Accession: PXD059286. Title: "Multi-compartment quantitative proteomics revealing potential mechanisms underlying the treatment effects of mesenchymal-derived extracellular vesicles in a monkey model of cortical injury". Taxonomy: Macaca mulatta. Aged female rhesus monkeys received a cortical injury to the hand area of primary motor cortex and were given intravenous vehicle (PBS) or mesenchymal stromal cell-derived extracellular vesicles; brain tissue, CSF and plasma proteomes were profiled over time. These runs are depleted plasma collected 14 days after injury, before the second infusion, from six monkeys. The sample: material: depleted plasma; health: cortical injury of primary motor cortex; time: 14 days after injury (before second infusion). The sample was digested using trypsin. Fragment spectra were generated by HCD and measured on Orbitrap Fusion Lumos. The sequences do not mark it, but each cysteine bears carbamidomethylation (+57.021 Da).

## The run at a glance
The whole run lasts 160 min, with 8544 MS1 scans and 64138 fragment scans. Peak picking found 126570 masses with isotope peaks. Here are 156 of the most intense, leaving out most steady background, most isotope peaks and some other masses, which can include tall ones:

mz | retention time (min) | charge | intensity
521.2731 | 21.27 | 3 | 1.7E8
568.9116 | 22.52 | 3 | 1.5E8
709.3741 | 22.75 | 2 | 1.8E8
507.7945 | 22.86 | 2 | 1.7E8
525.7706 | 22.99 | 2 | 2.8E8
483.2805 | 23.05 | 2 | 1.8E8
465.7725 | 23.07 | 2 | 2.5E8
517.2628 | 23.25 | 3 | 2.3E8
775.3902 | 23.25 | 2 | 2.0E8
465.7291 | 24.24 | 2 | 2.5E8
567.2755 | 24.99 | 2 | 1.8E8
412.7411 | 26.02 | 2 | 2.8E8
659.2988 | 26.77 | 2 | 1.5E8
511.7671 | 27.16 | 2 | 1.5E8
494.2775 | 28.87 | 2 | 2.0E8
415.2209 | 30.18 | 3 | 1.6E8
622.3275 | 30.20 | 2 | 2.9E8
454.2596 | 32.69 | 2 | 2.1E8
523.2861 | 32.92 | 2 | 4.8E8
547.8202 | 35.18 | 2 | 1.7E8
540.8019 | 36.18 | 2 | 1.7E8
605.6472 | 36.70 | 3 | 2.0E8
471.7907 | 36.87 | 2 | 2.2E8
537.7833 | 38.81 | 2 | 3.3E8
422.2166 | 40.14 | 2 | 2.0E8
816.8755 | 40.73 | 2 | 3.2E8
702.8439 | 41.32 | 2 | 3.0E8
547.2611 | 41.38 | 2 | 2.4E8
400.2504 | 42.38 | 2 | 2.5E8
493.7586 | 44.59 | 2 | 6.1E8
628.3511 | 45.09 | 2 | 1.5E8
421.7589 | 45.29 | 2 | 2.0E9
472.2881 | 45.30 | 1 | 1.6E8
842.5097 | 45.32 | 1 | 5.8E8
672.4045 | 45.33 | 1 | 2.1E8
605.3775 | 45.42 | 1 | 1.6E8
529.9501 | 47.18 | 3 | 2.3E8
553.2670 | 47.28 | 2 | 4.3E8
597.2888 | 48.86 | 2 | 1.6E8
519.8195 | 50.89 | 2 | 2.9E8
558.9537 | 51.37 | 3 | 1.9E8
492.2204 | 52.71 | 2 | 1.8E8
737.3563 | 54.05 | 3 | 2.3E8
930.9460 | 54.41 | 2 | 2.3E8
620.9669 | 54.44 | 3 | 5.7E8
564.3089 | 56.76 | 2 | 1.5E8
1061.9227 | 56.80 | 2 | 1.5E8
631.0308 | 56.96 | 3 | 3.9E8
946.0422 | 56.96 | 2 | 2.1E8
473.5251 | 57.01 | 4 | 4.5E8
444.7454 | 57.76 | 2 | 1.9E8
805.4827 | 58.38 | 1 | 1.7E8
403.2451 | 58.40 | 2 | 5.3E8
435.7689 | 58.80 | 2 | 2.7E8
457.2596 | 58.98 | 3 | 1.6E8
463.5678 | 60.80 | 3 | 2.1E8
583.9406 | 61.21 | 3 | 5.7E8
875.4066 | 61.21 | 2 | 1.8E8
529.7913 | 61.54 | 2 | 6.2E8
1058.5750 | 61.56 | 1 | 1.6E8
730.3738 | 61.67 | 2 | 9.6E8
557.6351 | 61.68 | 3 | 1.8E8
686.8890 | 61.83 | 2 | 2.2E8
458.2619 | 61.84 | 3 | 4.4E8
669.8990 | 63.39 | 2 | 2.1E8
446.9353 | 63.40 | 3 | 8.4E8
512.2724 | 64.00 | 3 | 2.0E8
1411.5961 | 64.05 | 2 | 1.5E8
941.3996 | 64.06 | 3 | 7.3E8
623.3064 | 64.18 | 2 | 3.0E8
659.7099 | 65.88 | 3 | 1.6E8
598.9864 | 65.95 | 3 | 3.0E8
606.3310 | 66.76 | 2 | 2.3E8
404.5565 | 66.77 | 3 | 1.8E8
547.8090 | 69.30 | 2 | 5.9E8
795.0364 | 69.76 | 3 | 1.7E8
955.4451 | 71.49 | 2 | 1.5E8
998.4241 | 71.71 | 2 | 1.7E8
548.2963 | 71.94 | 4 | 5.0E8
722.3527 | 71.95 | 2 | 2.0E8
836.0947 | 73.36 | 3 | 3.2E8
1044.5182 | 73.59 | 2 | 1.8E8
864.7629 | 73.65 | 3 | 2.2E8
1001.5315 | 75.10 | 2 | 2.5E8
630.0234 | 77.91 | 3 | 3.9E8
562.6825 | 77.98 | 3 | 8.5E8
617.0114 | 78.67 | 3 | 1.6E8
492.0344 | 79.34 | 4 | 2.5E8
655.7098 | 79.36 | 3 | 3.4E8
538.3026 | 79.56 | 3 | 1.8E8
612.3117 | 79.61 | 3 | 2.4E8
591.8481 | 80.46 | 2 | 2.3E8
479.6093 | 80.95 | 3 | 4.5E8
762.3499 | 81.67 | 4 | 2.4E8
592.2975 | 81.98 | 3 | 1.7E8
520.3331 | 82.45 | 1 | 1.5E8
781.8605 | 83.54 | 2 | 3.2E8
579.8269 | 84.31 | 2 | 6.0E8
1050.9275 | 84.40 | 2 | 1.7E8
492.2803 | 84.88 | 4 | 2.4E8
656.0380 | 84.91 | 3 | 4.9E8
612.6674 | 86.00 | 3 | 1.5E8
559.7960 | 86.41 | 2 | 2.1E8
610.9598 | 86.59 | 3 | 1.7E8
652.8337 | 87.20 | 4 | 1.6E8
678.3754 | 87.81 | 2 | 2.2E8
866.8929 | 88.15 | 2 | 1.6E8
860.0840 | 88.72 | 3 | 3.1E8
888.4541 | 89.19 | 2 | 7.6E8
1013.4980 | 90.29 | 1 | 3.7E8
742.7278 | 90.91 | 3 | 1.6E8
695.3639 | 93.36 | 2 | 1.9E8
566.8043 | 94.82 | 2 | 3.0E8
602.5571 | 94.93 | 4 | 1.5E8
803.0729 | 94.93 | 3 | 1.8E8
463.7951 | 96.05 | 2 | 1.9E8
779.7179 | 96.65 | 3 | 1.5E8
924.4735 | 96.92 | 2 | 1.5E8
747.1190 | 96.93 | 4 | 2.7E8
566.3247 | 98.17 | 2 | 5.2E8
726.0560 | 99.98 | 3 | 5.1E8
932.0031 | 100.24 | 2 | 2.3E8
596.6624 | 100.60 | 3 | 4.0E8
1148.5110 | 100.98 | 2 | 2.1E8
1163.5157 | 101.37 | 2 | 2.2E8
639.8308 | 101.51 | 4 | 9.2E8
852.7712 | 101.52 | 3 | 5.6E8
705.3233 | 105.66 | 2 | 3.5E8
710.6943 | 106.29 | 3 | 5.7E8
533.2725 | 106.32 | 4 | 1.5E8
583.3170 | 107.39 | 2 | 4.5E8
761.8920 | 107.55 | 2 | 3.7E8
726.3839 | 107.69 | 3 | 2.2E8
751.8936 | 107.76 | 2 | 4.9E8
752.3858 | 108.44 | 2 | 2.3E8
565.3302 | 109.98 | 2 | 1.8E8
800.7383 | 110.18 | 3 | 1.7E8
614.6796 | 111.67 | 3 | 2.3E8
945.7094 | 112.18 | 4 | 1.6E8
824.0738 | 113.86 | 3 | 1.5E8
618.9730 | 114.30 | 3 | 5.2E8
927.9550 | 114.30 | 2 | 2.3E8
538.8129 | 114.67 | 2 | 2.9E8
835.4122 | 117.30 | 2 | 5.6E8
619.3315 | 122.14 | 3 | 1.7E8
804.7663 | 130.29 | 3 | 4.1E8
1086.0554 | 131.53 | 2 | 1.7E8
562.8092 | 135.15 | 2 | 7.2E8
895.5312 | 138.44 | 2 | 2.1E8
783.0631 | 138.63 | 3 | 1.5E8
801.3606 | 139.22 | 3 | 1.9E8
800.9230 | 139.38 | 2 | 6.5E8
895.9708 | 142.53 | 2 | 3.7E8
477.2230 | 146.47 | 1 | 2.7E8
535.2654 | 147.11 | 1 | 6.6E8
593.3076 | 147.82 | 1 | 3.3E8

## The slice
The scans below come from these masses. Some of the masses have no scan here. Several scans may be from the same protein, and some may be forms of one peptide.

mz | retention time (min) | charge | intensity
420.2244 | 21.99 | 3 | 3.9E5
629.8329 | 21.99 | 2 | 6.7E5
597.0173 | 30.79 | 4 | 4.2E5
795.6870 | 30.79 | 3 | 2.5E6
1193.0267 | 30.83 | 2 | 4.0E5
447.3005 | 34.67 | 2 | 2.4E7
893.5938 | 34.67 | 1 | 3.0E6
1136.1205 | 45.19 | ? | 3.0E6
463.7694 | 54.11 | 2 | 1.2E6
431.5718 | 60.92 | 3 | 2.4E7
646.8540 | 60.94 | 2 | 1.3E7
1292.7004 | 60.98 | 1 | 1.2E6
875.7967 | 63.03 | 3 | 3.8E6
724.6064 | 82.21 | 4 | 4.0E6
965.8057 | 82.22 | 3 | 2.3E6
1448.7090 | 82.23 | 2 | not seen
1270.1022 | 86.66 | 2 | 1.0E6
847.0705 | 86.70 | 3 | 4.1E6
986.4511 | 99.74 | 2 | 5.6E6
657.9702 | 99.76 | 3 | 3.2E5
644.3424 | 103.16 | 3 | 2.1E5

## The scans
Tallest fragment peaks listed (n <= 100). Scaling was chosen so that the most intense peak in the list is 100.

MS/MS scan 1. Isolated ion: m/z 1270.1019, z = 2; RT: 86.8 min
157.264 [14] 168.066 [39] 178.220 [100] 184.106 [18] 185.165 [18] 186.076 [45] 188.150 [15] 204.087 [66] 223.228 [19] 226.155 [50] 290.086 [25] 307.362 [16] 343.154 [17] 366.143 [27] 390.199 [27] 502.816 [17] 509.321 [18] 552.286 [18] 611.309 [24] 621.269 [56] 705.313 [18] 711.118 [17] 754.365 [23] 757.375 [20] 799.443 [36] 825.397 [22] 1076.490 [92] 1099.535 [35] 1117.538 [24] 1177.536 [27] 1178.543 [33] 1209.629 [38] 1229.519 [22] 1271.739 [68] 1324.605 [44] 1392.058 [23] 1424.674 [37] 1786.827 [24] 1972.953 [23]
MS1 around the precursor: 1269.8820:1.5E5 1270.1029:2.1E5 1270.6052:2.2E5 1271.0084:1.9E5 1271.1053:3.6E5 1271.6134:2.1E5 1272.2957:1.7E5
Peak annotations: 390.20 y4 | 621.27 y6 +CA | 1076.49 y10 | 1177.54 y11 +T | 1324.61 y12 +F | 1178.54 y11+i
Peptide call: VENPKADAGAYVFTPNMICAGGEK (0.90)

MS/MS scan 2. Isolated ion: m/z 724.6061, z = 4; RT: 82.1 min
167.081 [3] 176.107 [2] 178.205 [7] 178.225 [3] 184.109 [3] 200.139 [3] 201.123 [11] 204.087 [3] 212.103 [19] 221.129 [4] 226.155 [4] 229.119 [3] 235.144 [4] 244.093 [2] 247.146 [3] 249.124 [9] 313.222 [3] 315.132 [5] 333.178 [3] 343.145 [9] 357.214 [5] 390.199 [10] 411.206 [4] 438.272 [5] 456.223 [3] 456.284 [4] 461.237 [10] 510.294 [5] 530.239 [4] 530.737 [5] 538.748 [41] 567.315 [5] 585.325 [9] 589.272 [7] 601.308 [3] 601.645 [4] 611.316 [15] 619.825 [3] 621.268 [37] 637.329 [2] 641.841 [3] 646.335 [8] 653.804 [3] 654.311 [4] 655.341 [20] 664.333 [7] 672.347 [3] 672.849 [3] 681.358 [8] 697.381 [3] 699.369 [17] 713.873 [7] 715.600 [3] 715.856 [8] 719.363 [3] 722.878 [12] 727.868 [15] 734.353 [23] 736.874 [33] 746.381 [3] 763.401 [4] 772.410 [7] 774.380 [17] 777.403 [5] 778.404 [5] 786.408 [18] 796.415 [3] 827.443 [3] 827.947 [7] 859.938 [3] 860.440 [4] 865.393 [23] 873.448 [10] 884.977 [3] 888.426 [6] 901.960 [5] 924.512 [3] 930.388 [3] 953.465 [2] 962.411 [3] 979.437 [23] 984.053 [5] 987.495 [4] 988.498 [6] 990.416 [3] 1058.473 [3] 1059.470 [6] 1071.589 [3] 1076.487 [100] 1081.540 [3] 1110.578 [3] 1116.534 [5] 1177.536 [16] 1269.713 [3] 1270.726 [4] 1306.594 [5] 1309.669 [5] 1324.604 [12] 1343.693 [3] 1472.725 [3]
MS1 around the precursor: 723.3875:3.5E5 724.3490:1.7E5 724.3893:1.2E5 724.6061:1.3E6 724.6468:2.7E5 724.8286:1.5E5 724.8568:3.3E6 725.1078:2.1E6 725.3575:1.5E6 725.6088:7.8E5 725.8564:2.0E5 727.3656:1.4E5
Compared with scan 1, the neutral mass is about 356.21 Da heavier. Shared peaks include that scan's y4, y6, y10, y11 and y12.
Peak annotations: 333.18 y3 +GEK | 390.20 y4 +G | 461.24 y5 +A | 621.27 y6 +C | 734.35 y7 +I | 865.39 y8 +M | 979.44 y9 +N | 1076.49 y10 +P | 538.75 y10(2+) | 1177.54 y11 +T | 589.27 y11(2+) | 1324.60 y12 +F | 229.12 b2 +EV | 357.21 b3 +K | 456.28 b4 +V | 585.33 b5 +E | 699.37 b6 +N | 796.42 b7 +P | 924.51 b8 +K | 1110.58 b10 +AD | 619.83 b12(2+) +AG | 1309.67 b13 +A | 655.34 b13(2+) | 736.87 b14(2+) +Y | 786.41 b15(2+) +V | 859.94 b16(2+) +F | 1081.54 b20(2+) | 962.41 y9-17 | 1058.47 y10-18 | 1059.47 y10-17 | 530.24 y10-17(2+) | 1306.59 y12-18 | 653.80 y12-18(2+) | 438.27 b4-18 | 567.32 b5-18 | 681.36 b6-18 | 778.40 b7-18 | 611.32 b12-17(2+) | 646.34 b13-18(2+) | 727.87 b14-18(2+) | 777.40 b15-18(2+) | 901.96 b17-17(2+) | 201.12 a2 | 184.11 internal NP-28 | 200.14 internal KA | 212.10 internal NP | 221.13 internal FT-28 | 226.16 internal PK | 244.09 internal EN | 247.15 internal VF | 249.12 internal FT | 315.13 internal ADAG | 343.15 internal PNM | 530.74 y10-17(2+)+i | 654.31 y12-18(2+)+i | 860.44 b16(2+)+i
Peptide call: EVKVENPKADAGAYVFTPNMICAGGEK (0.99)

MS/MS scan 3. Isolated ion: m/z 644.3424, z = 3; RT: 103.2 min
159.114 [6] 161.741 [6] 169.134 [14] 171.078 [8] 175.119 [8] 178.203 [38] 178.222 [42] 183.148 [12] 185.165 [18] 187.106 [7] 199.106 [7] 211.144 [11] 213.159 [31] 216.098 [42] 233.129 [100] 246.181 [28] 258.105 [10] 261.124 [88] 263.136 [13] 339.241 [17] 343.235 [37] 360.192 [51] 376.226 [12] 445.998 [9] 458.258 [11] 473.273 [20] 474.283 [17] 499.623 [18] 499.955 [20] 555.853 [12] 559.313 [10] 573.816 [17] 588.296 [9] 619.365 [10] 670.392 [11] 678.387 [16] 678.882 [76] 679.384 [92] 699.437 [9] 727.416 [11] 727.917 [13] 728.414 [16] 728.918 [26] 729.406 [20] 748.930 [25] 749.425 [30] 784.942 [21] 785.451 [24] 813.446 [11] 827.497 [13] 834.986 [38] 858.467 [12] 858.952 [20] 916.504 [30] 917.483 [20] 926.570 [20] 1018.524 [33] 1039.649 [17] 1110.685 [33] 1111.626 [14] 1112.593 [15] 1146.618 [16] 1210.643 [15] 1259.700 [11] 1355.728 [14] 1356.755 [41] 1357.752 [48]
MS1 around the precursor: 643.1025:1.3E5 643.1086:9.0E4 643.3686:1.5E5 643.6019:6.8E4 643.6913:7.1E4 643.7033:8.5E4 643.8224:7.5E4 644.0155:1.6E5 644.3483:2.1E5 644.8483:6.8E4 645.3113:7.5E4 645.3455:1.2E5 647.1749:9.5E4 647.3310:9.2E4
Peak annotations: 246.18 y2 +VK | 343.24 y3 +P | 458.26 y4 +D | 699.44 y6 +LK | 827.50 y7 +Q | 926.57 y8 +V | 1039.65 y9 +L | 1110.69 y10 +A | 555.85 y10(2+) | 727.42 y13(2+) +N[+0.9840]DI | 784.94 y14(2+) +D | 858.47 y15(2+) +F | 216.10 b2 +TN | 727.92 y13(2+)+i | 728.41 y13(2+)+2i | 728.92 y13(2+)+3i | 785.45 y14(2+)+i
Peptide call: TNFDN[+0.9840]DIALVQLKDPVK (0.85); something else (0.15)

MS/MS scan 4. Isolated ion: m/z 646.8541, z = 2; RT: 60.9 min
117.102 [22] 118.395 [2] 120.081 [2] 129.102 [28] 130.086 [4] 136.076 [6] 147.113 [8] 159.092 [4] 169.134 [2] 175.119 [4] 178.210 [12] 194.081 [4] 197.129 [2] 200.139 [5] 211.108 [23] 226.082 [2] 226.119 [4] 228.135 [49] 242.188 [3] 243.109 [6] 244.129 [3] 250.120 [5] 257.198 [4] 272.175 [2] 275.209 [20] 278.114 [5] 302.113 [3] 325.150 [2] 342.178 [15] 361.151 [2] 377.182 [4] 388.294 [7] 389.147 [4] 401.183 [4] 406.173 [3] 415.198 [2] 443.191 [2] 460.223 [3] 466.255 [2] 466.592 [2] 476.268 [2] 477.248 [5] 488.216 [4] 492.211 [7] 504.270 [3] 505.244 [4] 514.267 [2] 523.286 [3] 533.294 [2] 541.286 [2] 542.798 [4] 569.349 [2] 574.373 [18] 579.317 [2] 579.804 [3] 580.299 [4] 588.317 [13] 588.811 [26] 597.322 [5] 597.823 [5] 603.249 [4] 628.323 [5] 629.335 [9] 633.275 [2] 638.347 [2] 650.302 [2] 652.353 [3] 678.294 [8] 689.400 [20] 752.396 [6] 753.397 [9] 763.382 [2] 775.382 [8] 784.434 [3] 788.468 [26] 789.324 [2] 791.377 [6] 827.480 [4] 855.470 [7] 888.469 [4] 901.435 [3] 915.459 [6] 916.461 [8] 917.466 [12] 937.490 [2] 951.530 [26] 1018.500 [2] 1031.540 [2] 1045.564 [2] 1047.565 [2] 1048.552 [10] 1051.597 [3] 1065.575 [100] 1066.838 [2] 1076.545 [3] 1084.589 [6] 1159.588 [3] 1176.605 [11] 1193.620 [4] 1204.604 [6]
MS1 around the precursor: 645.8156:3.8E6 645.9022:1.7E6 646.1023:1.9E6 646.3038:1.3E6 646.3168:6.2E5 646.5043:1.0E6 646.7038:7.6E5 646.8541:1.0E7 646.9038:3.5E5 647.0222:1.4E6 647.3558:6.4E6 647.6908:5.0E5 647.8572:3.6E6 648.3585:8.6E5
Peak annotations: 147.11 y1 +K | 275.21 y2 +K | 388.29 y3 +I | 574.37 y4 +W | 689.40 y5 +D | 788.47 y6 +V | 951.53 y7 +Y | 476.27 y7(2+) | 1065.58 y8 +N | 533.29 y8(2+) | 597.32 y9(2+) +Q | 228.14 b2 +VQ | 342.18 b3 +N | 505.24 b4 +Y | 1018.50 b8 | 129.10 y1-18 | 130.09 y1-17 | 257.20 y2-18 | 1047.57 y8-18 | 1048.55 y8-17 | 1176.61 y9-17 | 588.32 y9-18(2+) | 588.81 y9-17(2+) | 211.11 b2-17 | 325.15 b3-17 | 488.22 b4-17 | 200.14 a2 | 477.25 a4 | 638.35 prec-17(2+) | 242.19 internal IK | 243.11 internal QN | 250.12 internal NY-28 | 278.11 internal NY | 302.11 internal DW | 377.18 internal NYV | 401.18 internal VDW | 406.17 internal QNY | 415.20 internal DWI | 492.21 internal NYVD | 514.27 internal VDWI | 136.08 immonium Y | 159.09 immonium W | 597.82 y9(2+)+i
Peptide call: VQNYVDWIKK (0.99)

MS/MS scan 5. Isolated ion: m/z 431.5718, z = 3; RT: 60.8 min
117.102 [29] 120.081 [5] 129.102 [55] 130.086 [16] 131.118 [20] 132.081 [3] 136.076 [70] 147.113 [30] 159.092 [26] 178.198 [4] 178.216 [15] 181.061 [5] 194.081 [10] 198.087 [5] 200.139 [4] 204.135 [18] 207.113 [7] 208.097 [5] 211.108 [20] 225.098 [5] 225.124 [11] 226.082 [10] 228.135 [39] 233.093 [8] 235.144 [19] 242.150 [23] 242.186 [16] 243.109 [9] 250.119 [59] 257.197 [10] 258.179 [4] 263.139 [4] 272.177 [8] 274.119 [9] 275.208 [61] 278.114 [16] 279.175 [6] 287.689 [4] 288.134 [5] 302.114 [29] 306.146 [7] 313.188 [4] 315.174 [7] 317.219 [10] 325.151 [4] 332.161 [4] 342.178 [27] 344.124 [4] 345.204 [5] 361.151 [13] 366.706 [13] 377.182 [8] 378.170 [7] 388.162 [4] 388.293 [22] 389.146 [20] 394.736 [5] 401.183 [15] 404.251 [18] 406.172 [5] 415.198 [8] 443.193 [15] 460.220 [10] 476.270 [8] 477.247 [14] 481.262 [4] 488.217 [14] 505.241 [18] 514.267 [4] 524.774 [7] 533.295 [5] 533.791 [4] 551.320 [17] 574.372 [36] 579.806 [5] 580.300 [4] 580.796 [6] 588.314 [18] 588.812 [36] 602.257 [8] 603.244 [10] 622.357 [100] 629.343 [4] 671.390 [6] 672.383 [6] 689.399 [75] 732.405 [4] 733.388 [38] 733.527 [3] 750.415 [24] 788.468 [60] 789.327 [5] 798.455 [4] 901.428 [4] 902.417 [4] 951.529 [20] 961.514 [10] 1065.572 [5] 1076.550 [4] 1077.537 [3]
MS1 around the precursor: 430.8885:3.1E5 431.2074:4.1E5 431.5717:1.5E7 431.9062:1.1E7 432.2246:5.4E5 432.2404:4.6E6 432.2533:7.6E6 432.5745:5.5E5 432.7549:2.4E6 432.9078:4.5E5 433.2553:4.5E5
Same neutral mass as scan 4, at another charge and at about the same time. Shared peaks include scan 4's y3, y4, y5, y6, y7, y7(2+), y8 and y8(2+).
Peak annotations: 147.11 y1 +K | 275.21 y2 +K | 388.29 y3 +I | 574.37 y4 +W | 287.69 y4(2+) | 689.40 y5 +D | 345.20 y5(2+) | 788.47 y6 +V | 394.74 y6(2+) | 951.53 y7 +Y | 476.27 y7(2+) | 1065.57 y8 +N | 533.30 y8(2+) | 228.14 b2 +VQ | 342.18 b3 +N | 505.24 b4 +Y | 129.10 y1-18 | 130.09 y1-17 | 257.20 y2-18 | 258.18 y2-17 | 279.18 y4-17(2+) | 671.39 y5-18 | 524.77 y8-17(2+) | 588.31 y9-18(2+) | 588.81 y9-17(2+) | 211.11 b2-17 | 325.15 b3-17 | 488.22 b4-17 | 200.14 a2 | 477.25 a4 | 235.14 internal YV-28 | 242.19 internal IK | 243.11 internal QN | 250.12 internal NY-28 | 263.14 internal YV | 274.12 internal DW-28 | 278.11 internal NY | 302.11 internal DW | 377.18 internal NYV | 401.18 internal VDW | 406.17 internal QNY | 415.20 internal DWI | 514.27 internal VDWI | 136.08 immonium Y | 159.09 immonium W
Peptide call: VQNYVDWIKK (0.99)
Further peaks fit a co-eluting peptide: LQAFSLGK, 2+, precursor 432.25. Ions: 204.14 y2 | 242.15 b2 | 313.19 b3 | 317.22 y3 | 404.25 y4 | 551.32 y5 | 622.36 y6 | 750.42 y7

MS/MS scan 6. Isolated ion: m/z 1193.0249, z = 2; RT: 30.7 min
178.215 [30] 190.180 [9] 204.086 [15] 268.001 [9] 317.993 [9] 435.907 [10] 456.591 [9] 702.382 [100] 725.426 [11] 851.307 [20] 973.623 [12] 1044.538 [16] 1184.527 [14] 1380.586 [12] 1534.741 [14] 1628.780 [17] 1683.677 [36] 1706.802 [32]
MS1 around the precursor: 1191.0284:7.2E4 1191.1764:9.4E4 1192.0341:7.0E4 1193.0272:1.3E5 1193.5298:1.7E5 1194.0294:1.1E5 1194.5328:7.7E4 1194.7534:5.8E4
Peak annotations: 702.38 y6 | 1044.54 y9 +VQD | 1534.74 y15 | 1706.80 y17 +GD | 851.31 b8 | 1683.68 b17 | 1184.53 prec-17(2+)
Peptide call: GMDSCKGDSGGAFAVQDPNDKTK (0.60); something else (0.40)

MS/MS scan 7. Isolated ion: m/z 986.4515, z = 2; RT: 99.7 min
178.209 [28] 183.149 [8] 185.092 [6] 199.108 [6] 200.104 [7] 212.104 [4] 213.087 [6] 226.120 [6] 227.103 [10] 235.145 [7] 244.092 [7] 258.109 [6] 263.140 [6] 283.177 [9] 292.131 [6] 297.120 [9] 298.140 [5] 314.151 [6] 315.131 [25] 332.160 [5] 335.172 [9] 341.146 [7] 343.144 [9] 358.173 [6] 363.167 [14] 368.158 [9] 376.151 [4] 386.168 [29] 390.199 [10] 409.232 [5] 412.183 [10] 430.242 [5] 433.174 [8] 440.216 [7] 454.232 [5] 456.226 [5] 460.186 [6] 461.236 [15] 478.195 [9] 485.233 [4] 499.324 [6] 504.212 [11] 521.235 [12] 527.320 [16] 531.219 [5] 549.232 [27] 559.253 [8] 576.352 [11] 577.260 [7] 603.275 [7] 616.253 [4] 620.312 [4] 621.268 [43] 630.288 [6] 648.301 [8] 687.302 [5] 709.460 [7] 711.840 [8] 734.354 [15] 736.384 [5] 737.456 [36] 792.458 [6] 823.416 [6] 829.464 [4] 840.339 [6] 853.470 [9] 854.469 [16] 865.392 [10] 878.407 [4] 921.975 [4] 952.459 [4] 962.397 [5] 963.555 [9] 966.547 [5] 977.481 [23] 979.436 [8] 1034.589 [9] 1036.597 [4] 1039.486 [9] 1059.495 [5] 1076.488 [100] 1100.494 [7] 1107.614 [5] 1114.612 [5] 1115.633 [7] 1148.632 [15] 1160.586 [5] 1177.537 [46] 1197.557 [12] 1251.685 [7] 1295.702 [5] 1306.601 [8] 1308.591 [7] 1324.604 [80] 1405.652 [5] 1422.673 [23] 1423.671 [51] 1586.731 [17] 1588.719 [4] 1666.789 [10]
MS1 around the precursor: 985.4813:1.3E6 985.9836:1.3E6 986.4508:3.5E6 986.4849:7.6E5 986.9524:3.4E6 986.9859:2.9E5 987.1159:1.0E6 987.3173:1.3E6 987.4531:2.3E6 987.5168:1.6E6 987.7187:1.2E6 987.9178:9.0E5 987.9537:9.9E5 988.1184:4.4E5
Relative to scan 1, the neutral mass is about 567.30 Da lighter. The peaks in common include that scan's y4, y6, y10, y11 and y12.
Peak annotations: 390.20 y4 | 461.24 y5 +A | 621.27 y6 +C | 734.35 y7 +I | 865.39 y8 +M | 979.44 y9 +N | 1076.49 y10 +P | 1177.54 y11 +T | 1324.60 y12 +F | 1423.67 y13 +V | 1586.73 y14 +Y | 258.11 b3 +ADA | 315.13 b4 +G | 386.17 b5 +A | 549.23 b6 +Y | 648.30 b7 +V | 1306.60 y12-18 | 1405.65 y13-18 | 297.12 b4-18 | 368.16 b5-18 | 531.22 b6-18 | 630.29 b7-18 | 878.41 b9-18 | 358.17 a5 | 521.24 a6 | 199.11 internal TP | 200.10 internal AGA | 212.10 internal PN | 235.15 internal YV-28 | 244.09 internal DAG | 263.14 internal YV | 292.13 internal GAY | 343.14 internal PNM | 363.17 internal AGAY | 456.23 internal PNMI | 687.30 internal PNMICA
Peptide call: ADAGAYVFTPNMICAGGEK (0.99)

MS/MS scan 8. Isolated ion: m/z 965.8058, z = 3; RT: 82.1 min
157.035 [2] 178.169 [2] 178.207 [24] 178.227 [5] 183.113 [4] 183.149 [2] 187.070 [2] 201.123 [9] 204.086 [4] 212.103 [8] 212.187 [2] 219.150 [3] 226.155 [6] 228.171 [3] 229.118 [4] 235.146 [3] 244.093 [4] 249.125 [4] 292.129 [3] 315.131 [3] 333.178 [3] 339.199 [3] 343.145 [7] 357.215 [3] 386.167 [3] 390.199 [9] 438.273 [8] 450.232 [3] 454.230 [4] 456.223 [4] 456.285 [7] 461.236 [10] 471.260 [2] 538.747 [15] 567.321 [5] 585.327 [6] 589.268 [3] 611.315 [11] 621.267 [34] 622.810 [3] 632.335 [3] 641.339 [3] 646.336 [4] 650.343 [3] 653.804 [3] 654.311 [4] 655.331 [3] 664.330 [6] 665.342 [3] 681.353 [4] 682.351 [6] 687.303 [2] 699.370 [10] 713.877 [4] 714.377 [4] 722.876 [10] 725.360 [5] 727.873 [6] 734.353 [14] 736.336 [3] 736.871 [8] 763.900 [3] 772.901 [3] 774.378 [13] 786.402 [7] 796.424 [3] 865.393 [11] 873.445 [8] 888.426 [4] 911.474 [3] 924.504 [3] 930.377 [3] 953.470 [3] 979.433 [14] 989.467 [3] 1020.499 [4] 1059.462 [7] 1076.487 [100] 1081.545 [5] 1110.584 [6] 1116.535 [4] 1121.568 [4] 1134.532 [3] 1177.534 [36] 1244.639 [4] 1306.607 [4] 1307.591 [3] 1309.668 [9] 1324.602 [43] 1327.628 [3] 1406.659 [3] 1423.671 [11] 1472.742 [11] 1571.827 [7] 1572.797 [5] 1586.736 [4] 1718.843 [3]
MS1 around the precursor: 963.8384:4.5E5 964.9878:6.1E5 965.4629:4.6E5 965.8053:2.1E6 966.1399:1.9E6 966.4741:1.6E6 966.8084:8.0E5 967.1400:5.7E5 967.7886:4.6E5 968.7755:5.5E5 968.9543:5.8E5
Same neutral mass as scan 2, at another charge and at about the same time. The peaks in common include scan 2's y7, y8, y9, y10, y10(2+), y11, y11(2+) and y12.
Peak annotations: 333.18 y3 +GEK | 390.20 y4 +G | 461.24 y5 +A | 621.27 y6 +C | 734.35 y7 +I | 865.39 y8 +M | 979.43 y9 +N | 1076.49 y10 +P | 538.75 y10(2+) | 1177.53 y11 +T | 589.27 y11(2+) | 1324.60 y12 +F | 1423.67 y13 +V | 1586.74 y14 +Y | 229.12 b2 +EV | 357.22 b3 +K | 456.29 b4 +V | 585.33 b5 +E | 699.37 b6 +N | 796.42 b7 +P | 924.50 b8 +K | 1110.58 b10 +AD | 1309.67 b13 +AGA | 655.33 b13(2+) | 1472.74 b14 +Y | 736.87 b14(2+) | 1571.83 b15 +V | 786.40 b15(2+) | 1081.55 b20(2+) | 1059.46 y10-17 | 1306.61 y12-18 | 1307.59 y12-17 | 653.80 y12-18(2+) | 1406.66 y13-17 | 339.20 b3-18 | 438.27 b4-18 | 567.32 b5-18 | 681.35 b6-18 | 682.35 b6-17 | 611.32 b12-17(2+) | 646.34 b13-18(2+) | 727.87 b14-18(2+) | 201.12 a2 | 187.07 internal AD | 212.10 internal NP | 226.16 internal PK | 228.17 internal VK | 244.09 internal EN | 249.13 internal FT | 292.13 internal GAY | 315.13 internal ADAG | 343.15 internal PNM | 471.26 internal KVEN | 654.31 y12-18(2+)+i
Peptide call: EVKVENPKADAGAYVFTPNMICAGGEK (0.99)

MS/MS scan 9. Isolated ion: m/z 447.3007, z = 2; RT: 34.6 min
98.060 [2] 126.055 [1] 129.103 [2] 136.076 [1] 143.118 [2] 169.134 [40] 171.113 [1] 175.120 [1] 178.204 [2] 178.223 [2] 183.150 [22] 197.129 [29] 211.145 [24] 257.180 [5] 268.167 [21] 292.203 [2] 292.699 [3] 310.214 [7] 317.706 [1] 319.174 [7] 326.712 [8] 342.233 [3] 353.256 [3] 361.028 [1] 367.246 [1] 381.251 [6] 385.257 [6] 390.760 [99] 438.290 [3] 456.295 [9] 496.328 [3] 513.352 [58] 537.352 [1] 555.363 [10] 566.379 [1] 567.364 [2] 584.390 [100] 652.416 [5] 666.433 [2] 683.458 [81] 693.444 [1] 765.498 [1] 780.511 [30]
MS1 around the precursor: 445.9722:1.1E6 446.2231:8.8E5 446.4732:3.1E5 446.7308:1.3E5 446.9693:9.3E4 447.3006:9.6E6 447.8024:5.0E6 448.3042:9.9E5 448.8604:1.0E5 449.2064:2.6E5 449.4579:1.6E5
Peak annotations: 513.35 y4 | 257.18 y4(2+) | 584.39 y5 +A | 292.70 y5(2+) | 683.46 y6 +V | 342.23 y6(2+) | 780.51 y7 +P | 390.76 y7(2+) | 211.15 b2 +LP | 310.21 b3 +V | 381.25 b4 +A | 129.10 y1-18 | 496.33 y4-17 | 567.36 y5-17 | 666.43 y6-17 | 292.20 b3-18 | 183.15 a2 | 353.26 a4 | 143.12 internal VA-28 | 169.13 internal PV-28 | 171.11 internal VA | 197.13 internal PV | 268.17 internal PVA | 367.25 internal PLR
Peptide call: LPVAPLRK (0.99)

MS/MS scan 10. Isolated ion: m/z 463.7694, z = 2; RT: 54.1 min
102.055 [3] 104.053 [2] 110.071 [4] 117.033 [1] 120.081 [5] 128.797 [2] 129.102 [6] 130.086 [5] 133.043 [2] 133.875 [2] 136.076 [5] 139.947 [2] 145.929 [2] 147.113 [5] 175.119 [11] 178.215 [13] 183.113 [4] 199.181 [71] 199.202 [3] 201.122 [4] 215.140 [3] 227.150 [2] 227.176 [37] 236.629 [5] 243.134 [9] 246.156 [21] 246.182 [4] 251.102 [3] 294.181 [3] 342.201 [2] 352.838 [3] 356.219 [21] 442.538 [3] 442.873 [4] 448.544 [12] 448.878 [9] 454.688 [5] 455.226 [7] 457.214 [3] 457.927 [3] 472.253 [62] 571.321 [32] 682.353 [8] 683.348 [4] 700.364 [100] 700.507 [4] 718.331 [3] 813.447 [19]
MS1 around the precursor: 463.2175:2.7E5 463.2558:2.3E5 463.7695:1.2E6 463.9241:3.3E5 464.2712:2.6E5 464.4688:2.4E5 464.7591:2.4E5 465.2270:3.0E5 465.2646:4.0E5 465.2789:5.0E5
Peak annotations: 175.12 y1 +R | 246.16 y2 +A | 472.25 y4 +PE | 236.63 y4(2+) | 571.32 y5 +V | 700.36 y6 +E | 813.45 y7 +L | 227.18 b2 +LL | 356.22 b3 +E | 455.23 y4-17 | 682.35 y6-18 | 199.18 a2 | 215.14 internal LE-28 | 243.13 internal LE | 342.20 internal LEV | 102.06 immonium E
Peptide call: LLEVPEAR (0.99)

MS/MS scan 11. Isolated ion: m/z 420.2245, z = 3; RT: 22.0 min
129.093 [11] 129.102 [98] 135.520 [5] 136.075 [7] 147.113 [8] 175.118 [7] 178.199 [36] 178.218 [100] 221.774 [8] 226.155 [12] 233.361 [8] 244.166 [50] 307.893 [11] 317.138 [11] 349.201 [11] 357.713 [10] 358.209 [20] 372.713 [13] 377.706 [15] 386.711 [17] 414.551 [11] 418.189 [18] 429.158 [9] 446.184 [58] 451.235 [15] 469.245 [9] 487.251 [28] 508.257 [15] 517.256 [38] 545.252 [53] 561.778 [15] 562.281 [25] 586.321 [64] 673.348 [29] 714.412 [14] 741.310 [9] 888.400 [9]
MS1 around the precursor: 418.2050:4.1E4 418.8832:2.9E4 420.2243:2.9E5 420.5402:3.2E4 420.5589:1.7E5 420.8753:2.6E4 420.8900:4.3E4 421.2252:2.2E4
Peak annotations: 147.11 y1 +K | 244.17 y2 +P | 358.21 y3 +N | 487.25 y4 +E | 586.32 y5 +V | 714.41 y6 +K | 357.71 y6(2+) | 317.14 b2 +CR | 446.18 b3 +E | 545.25 b4 +V | 673.35 b5 +K | 386.71 b6(2+) +V | 451.24 b7(2+) +E | 508.26 b8(2+) +N | 129.10 y1-18 | 226.16 y2-18 | 469.25 y4-18 | 349.20 y6-17(2+) | 429.16 b3-17 | 377.71 b6-18(2+) | 418.19 a3 | 517.26 a4 | 414.55 prec-17(3+)
Peptide call: CREVKVENPK (0.99)

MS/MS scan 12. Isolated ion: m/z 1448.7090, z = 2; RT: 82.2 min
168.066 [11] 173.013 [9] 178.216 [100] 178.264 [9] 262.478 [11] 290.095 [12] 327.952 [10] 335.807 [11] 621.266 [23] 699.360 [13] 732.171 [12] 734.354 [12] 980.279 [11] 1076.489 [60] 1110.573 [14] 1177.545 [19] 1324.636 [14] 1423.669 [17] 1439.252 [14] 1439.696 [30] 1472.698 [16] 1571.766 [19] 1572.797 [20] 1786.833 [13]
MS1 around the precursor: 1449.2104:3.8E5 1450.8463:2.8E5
Peak annotations: 621.27 y6 | 734.35 y7 +I | 1076.49 y10 +PNM | 1177.55 y11 +T | 1423.67 y13 +VF | 699.36 b6 | 1110.57 b10 | 1439.70 prec-17(2+)
Peptide call: EVKVENPKADAGAYVFTPNMICAGGEK selected as M+1 (0.90)

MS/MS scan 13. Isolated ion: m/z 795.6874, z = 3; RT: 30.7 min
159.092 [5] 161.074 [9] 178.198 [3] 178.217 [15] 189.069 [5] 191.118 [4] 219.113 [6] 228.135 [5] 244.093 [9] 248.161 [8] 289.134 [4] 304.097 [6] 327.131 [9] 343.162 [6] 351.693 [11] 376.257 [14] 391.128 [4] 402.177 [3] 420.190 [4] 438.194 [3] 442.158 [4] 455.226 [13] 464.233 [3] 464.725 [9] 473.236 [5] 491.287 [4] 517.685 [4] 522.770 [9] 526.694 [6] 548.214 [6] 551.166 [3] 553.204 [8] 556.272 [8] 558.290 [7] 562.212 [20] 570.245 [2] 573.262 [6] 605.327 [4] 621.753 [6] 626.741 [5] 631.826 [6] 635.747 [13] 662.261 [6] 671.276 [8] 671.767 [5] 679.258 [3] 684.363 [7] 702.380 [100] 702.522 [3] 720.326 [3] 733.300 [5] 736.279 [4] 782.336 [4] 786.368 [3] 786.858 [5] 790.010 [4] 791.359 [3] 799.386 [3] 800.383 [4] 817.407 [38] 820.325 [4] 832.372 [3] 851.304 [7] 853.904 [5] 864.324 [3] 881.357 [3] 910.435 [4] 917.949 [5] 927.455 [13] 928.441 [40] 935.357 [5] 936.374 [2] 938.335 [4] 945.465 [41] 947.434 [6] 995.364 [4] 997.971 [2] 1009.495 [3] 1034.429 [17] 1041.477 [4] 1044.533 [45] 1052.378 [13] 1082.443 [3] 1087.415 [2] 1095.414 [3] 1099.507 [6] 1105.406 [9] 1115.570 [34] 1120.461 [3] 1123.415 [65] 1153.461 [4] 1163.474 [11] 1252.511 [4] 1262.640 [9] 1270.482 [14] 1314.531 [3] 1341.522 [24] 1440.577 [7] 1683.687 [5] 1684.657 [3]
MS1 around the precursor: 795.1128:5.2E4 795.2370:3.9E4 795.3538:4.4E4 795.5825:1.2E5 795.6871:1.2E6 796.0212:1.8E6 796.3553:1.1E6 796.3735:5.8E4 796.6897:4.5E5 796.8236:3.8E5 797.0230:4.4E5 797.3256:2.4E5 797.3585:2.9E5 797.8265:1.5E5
Peak annotations: 248.16 y2 +TK | 376.26 y3 +K | 491.29 y4 +D | 605.33 y5 +N | 702.38 y6 +P | 351.69 y6(2+) | 817.41 y7 +D | 945.47 y8 +Q | 473.24 y8(2+) | 1044.53 y9 +V | 522.77 y9(2+) | 1115.57 y10 +A | 558.29 y10(2+) | 1262.64 y11 +F | 631.83 y11(2+) | 853.90 y17(2+) | 917.95 y18(2+) +K | 997.97 y19(2+) +C | 1041.48 y20(2+) +S | 189.07 b2 +GM | 304.10 b3 +D | 391.13 b4 +S | 551.17 b5 +C | 679.26 b6 +K | 736.28 b7 +G | 851.30 b8 +D | 938.34 b9 +S | 995.36 b10 +G | 1052.38 b11 +G | 526.69 b11(2+) | 1123.42 b12 +A | 562.21 b12(2+) | 1270.48 b13 +F | 635.75 b13(2+) | 1341.52 b14 +A | 1683.69 b17 +VQD | 684.36 y6-18 | 800.38 y7-17 | 927.46 y8-18 | 928.44 y8-17 | 464.23 y8-18(2+) | 464.73 y8-17(2+) | 517.69 b11-18(2+) | 1105.41 b12-18 | 553.20 b12-18(2+) | 626.74 b13-18(2+) | 662.26 b14-18(2+) | 161.07 a2 | 1095.41 a12 | 790.01 prec-17(3+) | 191.12 internal AF-28 | 219.11 internal AF | 228.14 internal VQ | 244.09 internal QD | 289.13 internal CK | 327.13 internal DPN | 343.16 internal VQD | 442.16 internal DPND | 455.23 internal PNDK | 556.27 internal PNDKT
Peptide call: GMDSCKGDSGGAFAVQDPNDKTK (0.99)

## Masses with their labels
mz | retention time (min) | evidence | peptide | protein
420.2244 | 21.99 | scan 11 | CREVKVENPK | C1S
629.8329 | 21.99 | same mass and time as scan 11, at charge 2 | CREVKVENPK | C1S
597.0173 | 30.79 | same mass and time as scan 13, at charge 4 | GMDSCKGDSGGAFAVQDPNDKTK | C1S
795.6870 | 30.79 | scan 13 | GMDSCKGDSGGAFAVQDPNDKTK | C1S
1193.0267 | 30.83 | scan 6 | GMDSCKGDSGGAFAVQDPNDKTK (uncertain) | C1S, if the peptide is right
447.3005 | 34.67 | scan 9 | LPVAPLRK | C1S
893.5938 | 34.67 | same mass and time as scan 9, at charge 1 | LPVAPLRK | C1S
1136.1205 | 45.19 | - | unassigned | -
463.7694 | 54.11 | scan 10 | LLEVPEAR | C1S
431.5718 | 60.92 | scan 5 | VQNYVDWIKK | C1S
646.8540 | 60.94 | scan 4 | VQNYVDWIKK | C1S
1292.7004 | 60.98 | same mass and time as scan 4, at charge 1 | VQNYVDWIKK | C1S
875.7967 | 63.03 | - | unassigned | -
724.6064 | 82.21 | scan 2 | EVKVENPKADAGAYVFTPNMICAGGEK | C1S
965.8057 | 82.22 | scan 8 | EVKVENPKADAGAYVFTPNMICAGGEK | C1S
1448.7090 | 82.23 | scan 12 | EVKVENPKADAGAYVFTPNMICAGGEK selected as M+1 | C1S
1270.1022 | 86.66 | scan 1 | VENPKADAGAYVFTPNMICAGGEK | C1S
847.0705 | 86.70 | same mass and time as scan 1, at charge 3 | VENPKADAGAYVFTPNMICAGGEK | C1S
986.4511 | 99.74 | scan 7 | ADAGAYVFTPNMICAGGEK | C1S
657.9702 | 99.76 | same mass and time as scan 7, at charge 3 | ADAGAYVFTPNMICAGGEK | C1S
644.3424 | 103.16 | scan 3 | TNFDN[+0.9840]DIALVQLKDPVK | C1S

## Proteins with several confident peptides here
- Scans 1, 2, 3, 4, 5, 7, 8, 9, 10, 11, 12 and 13: 9 peptides of Complement C1s subcomponent (C1S, H9FZ52). These scans cover residues 516-540, 587-646 and 668-677 of its 688 residues. Scan 6 may belong here too.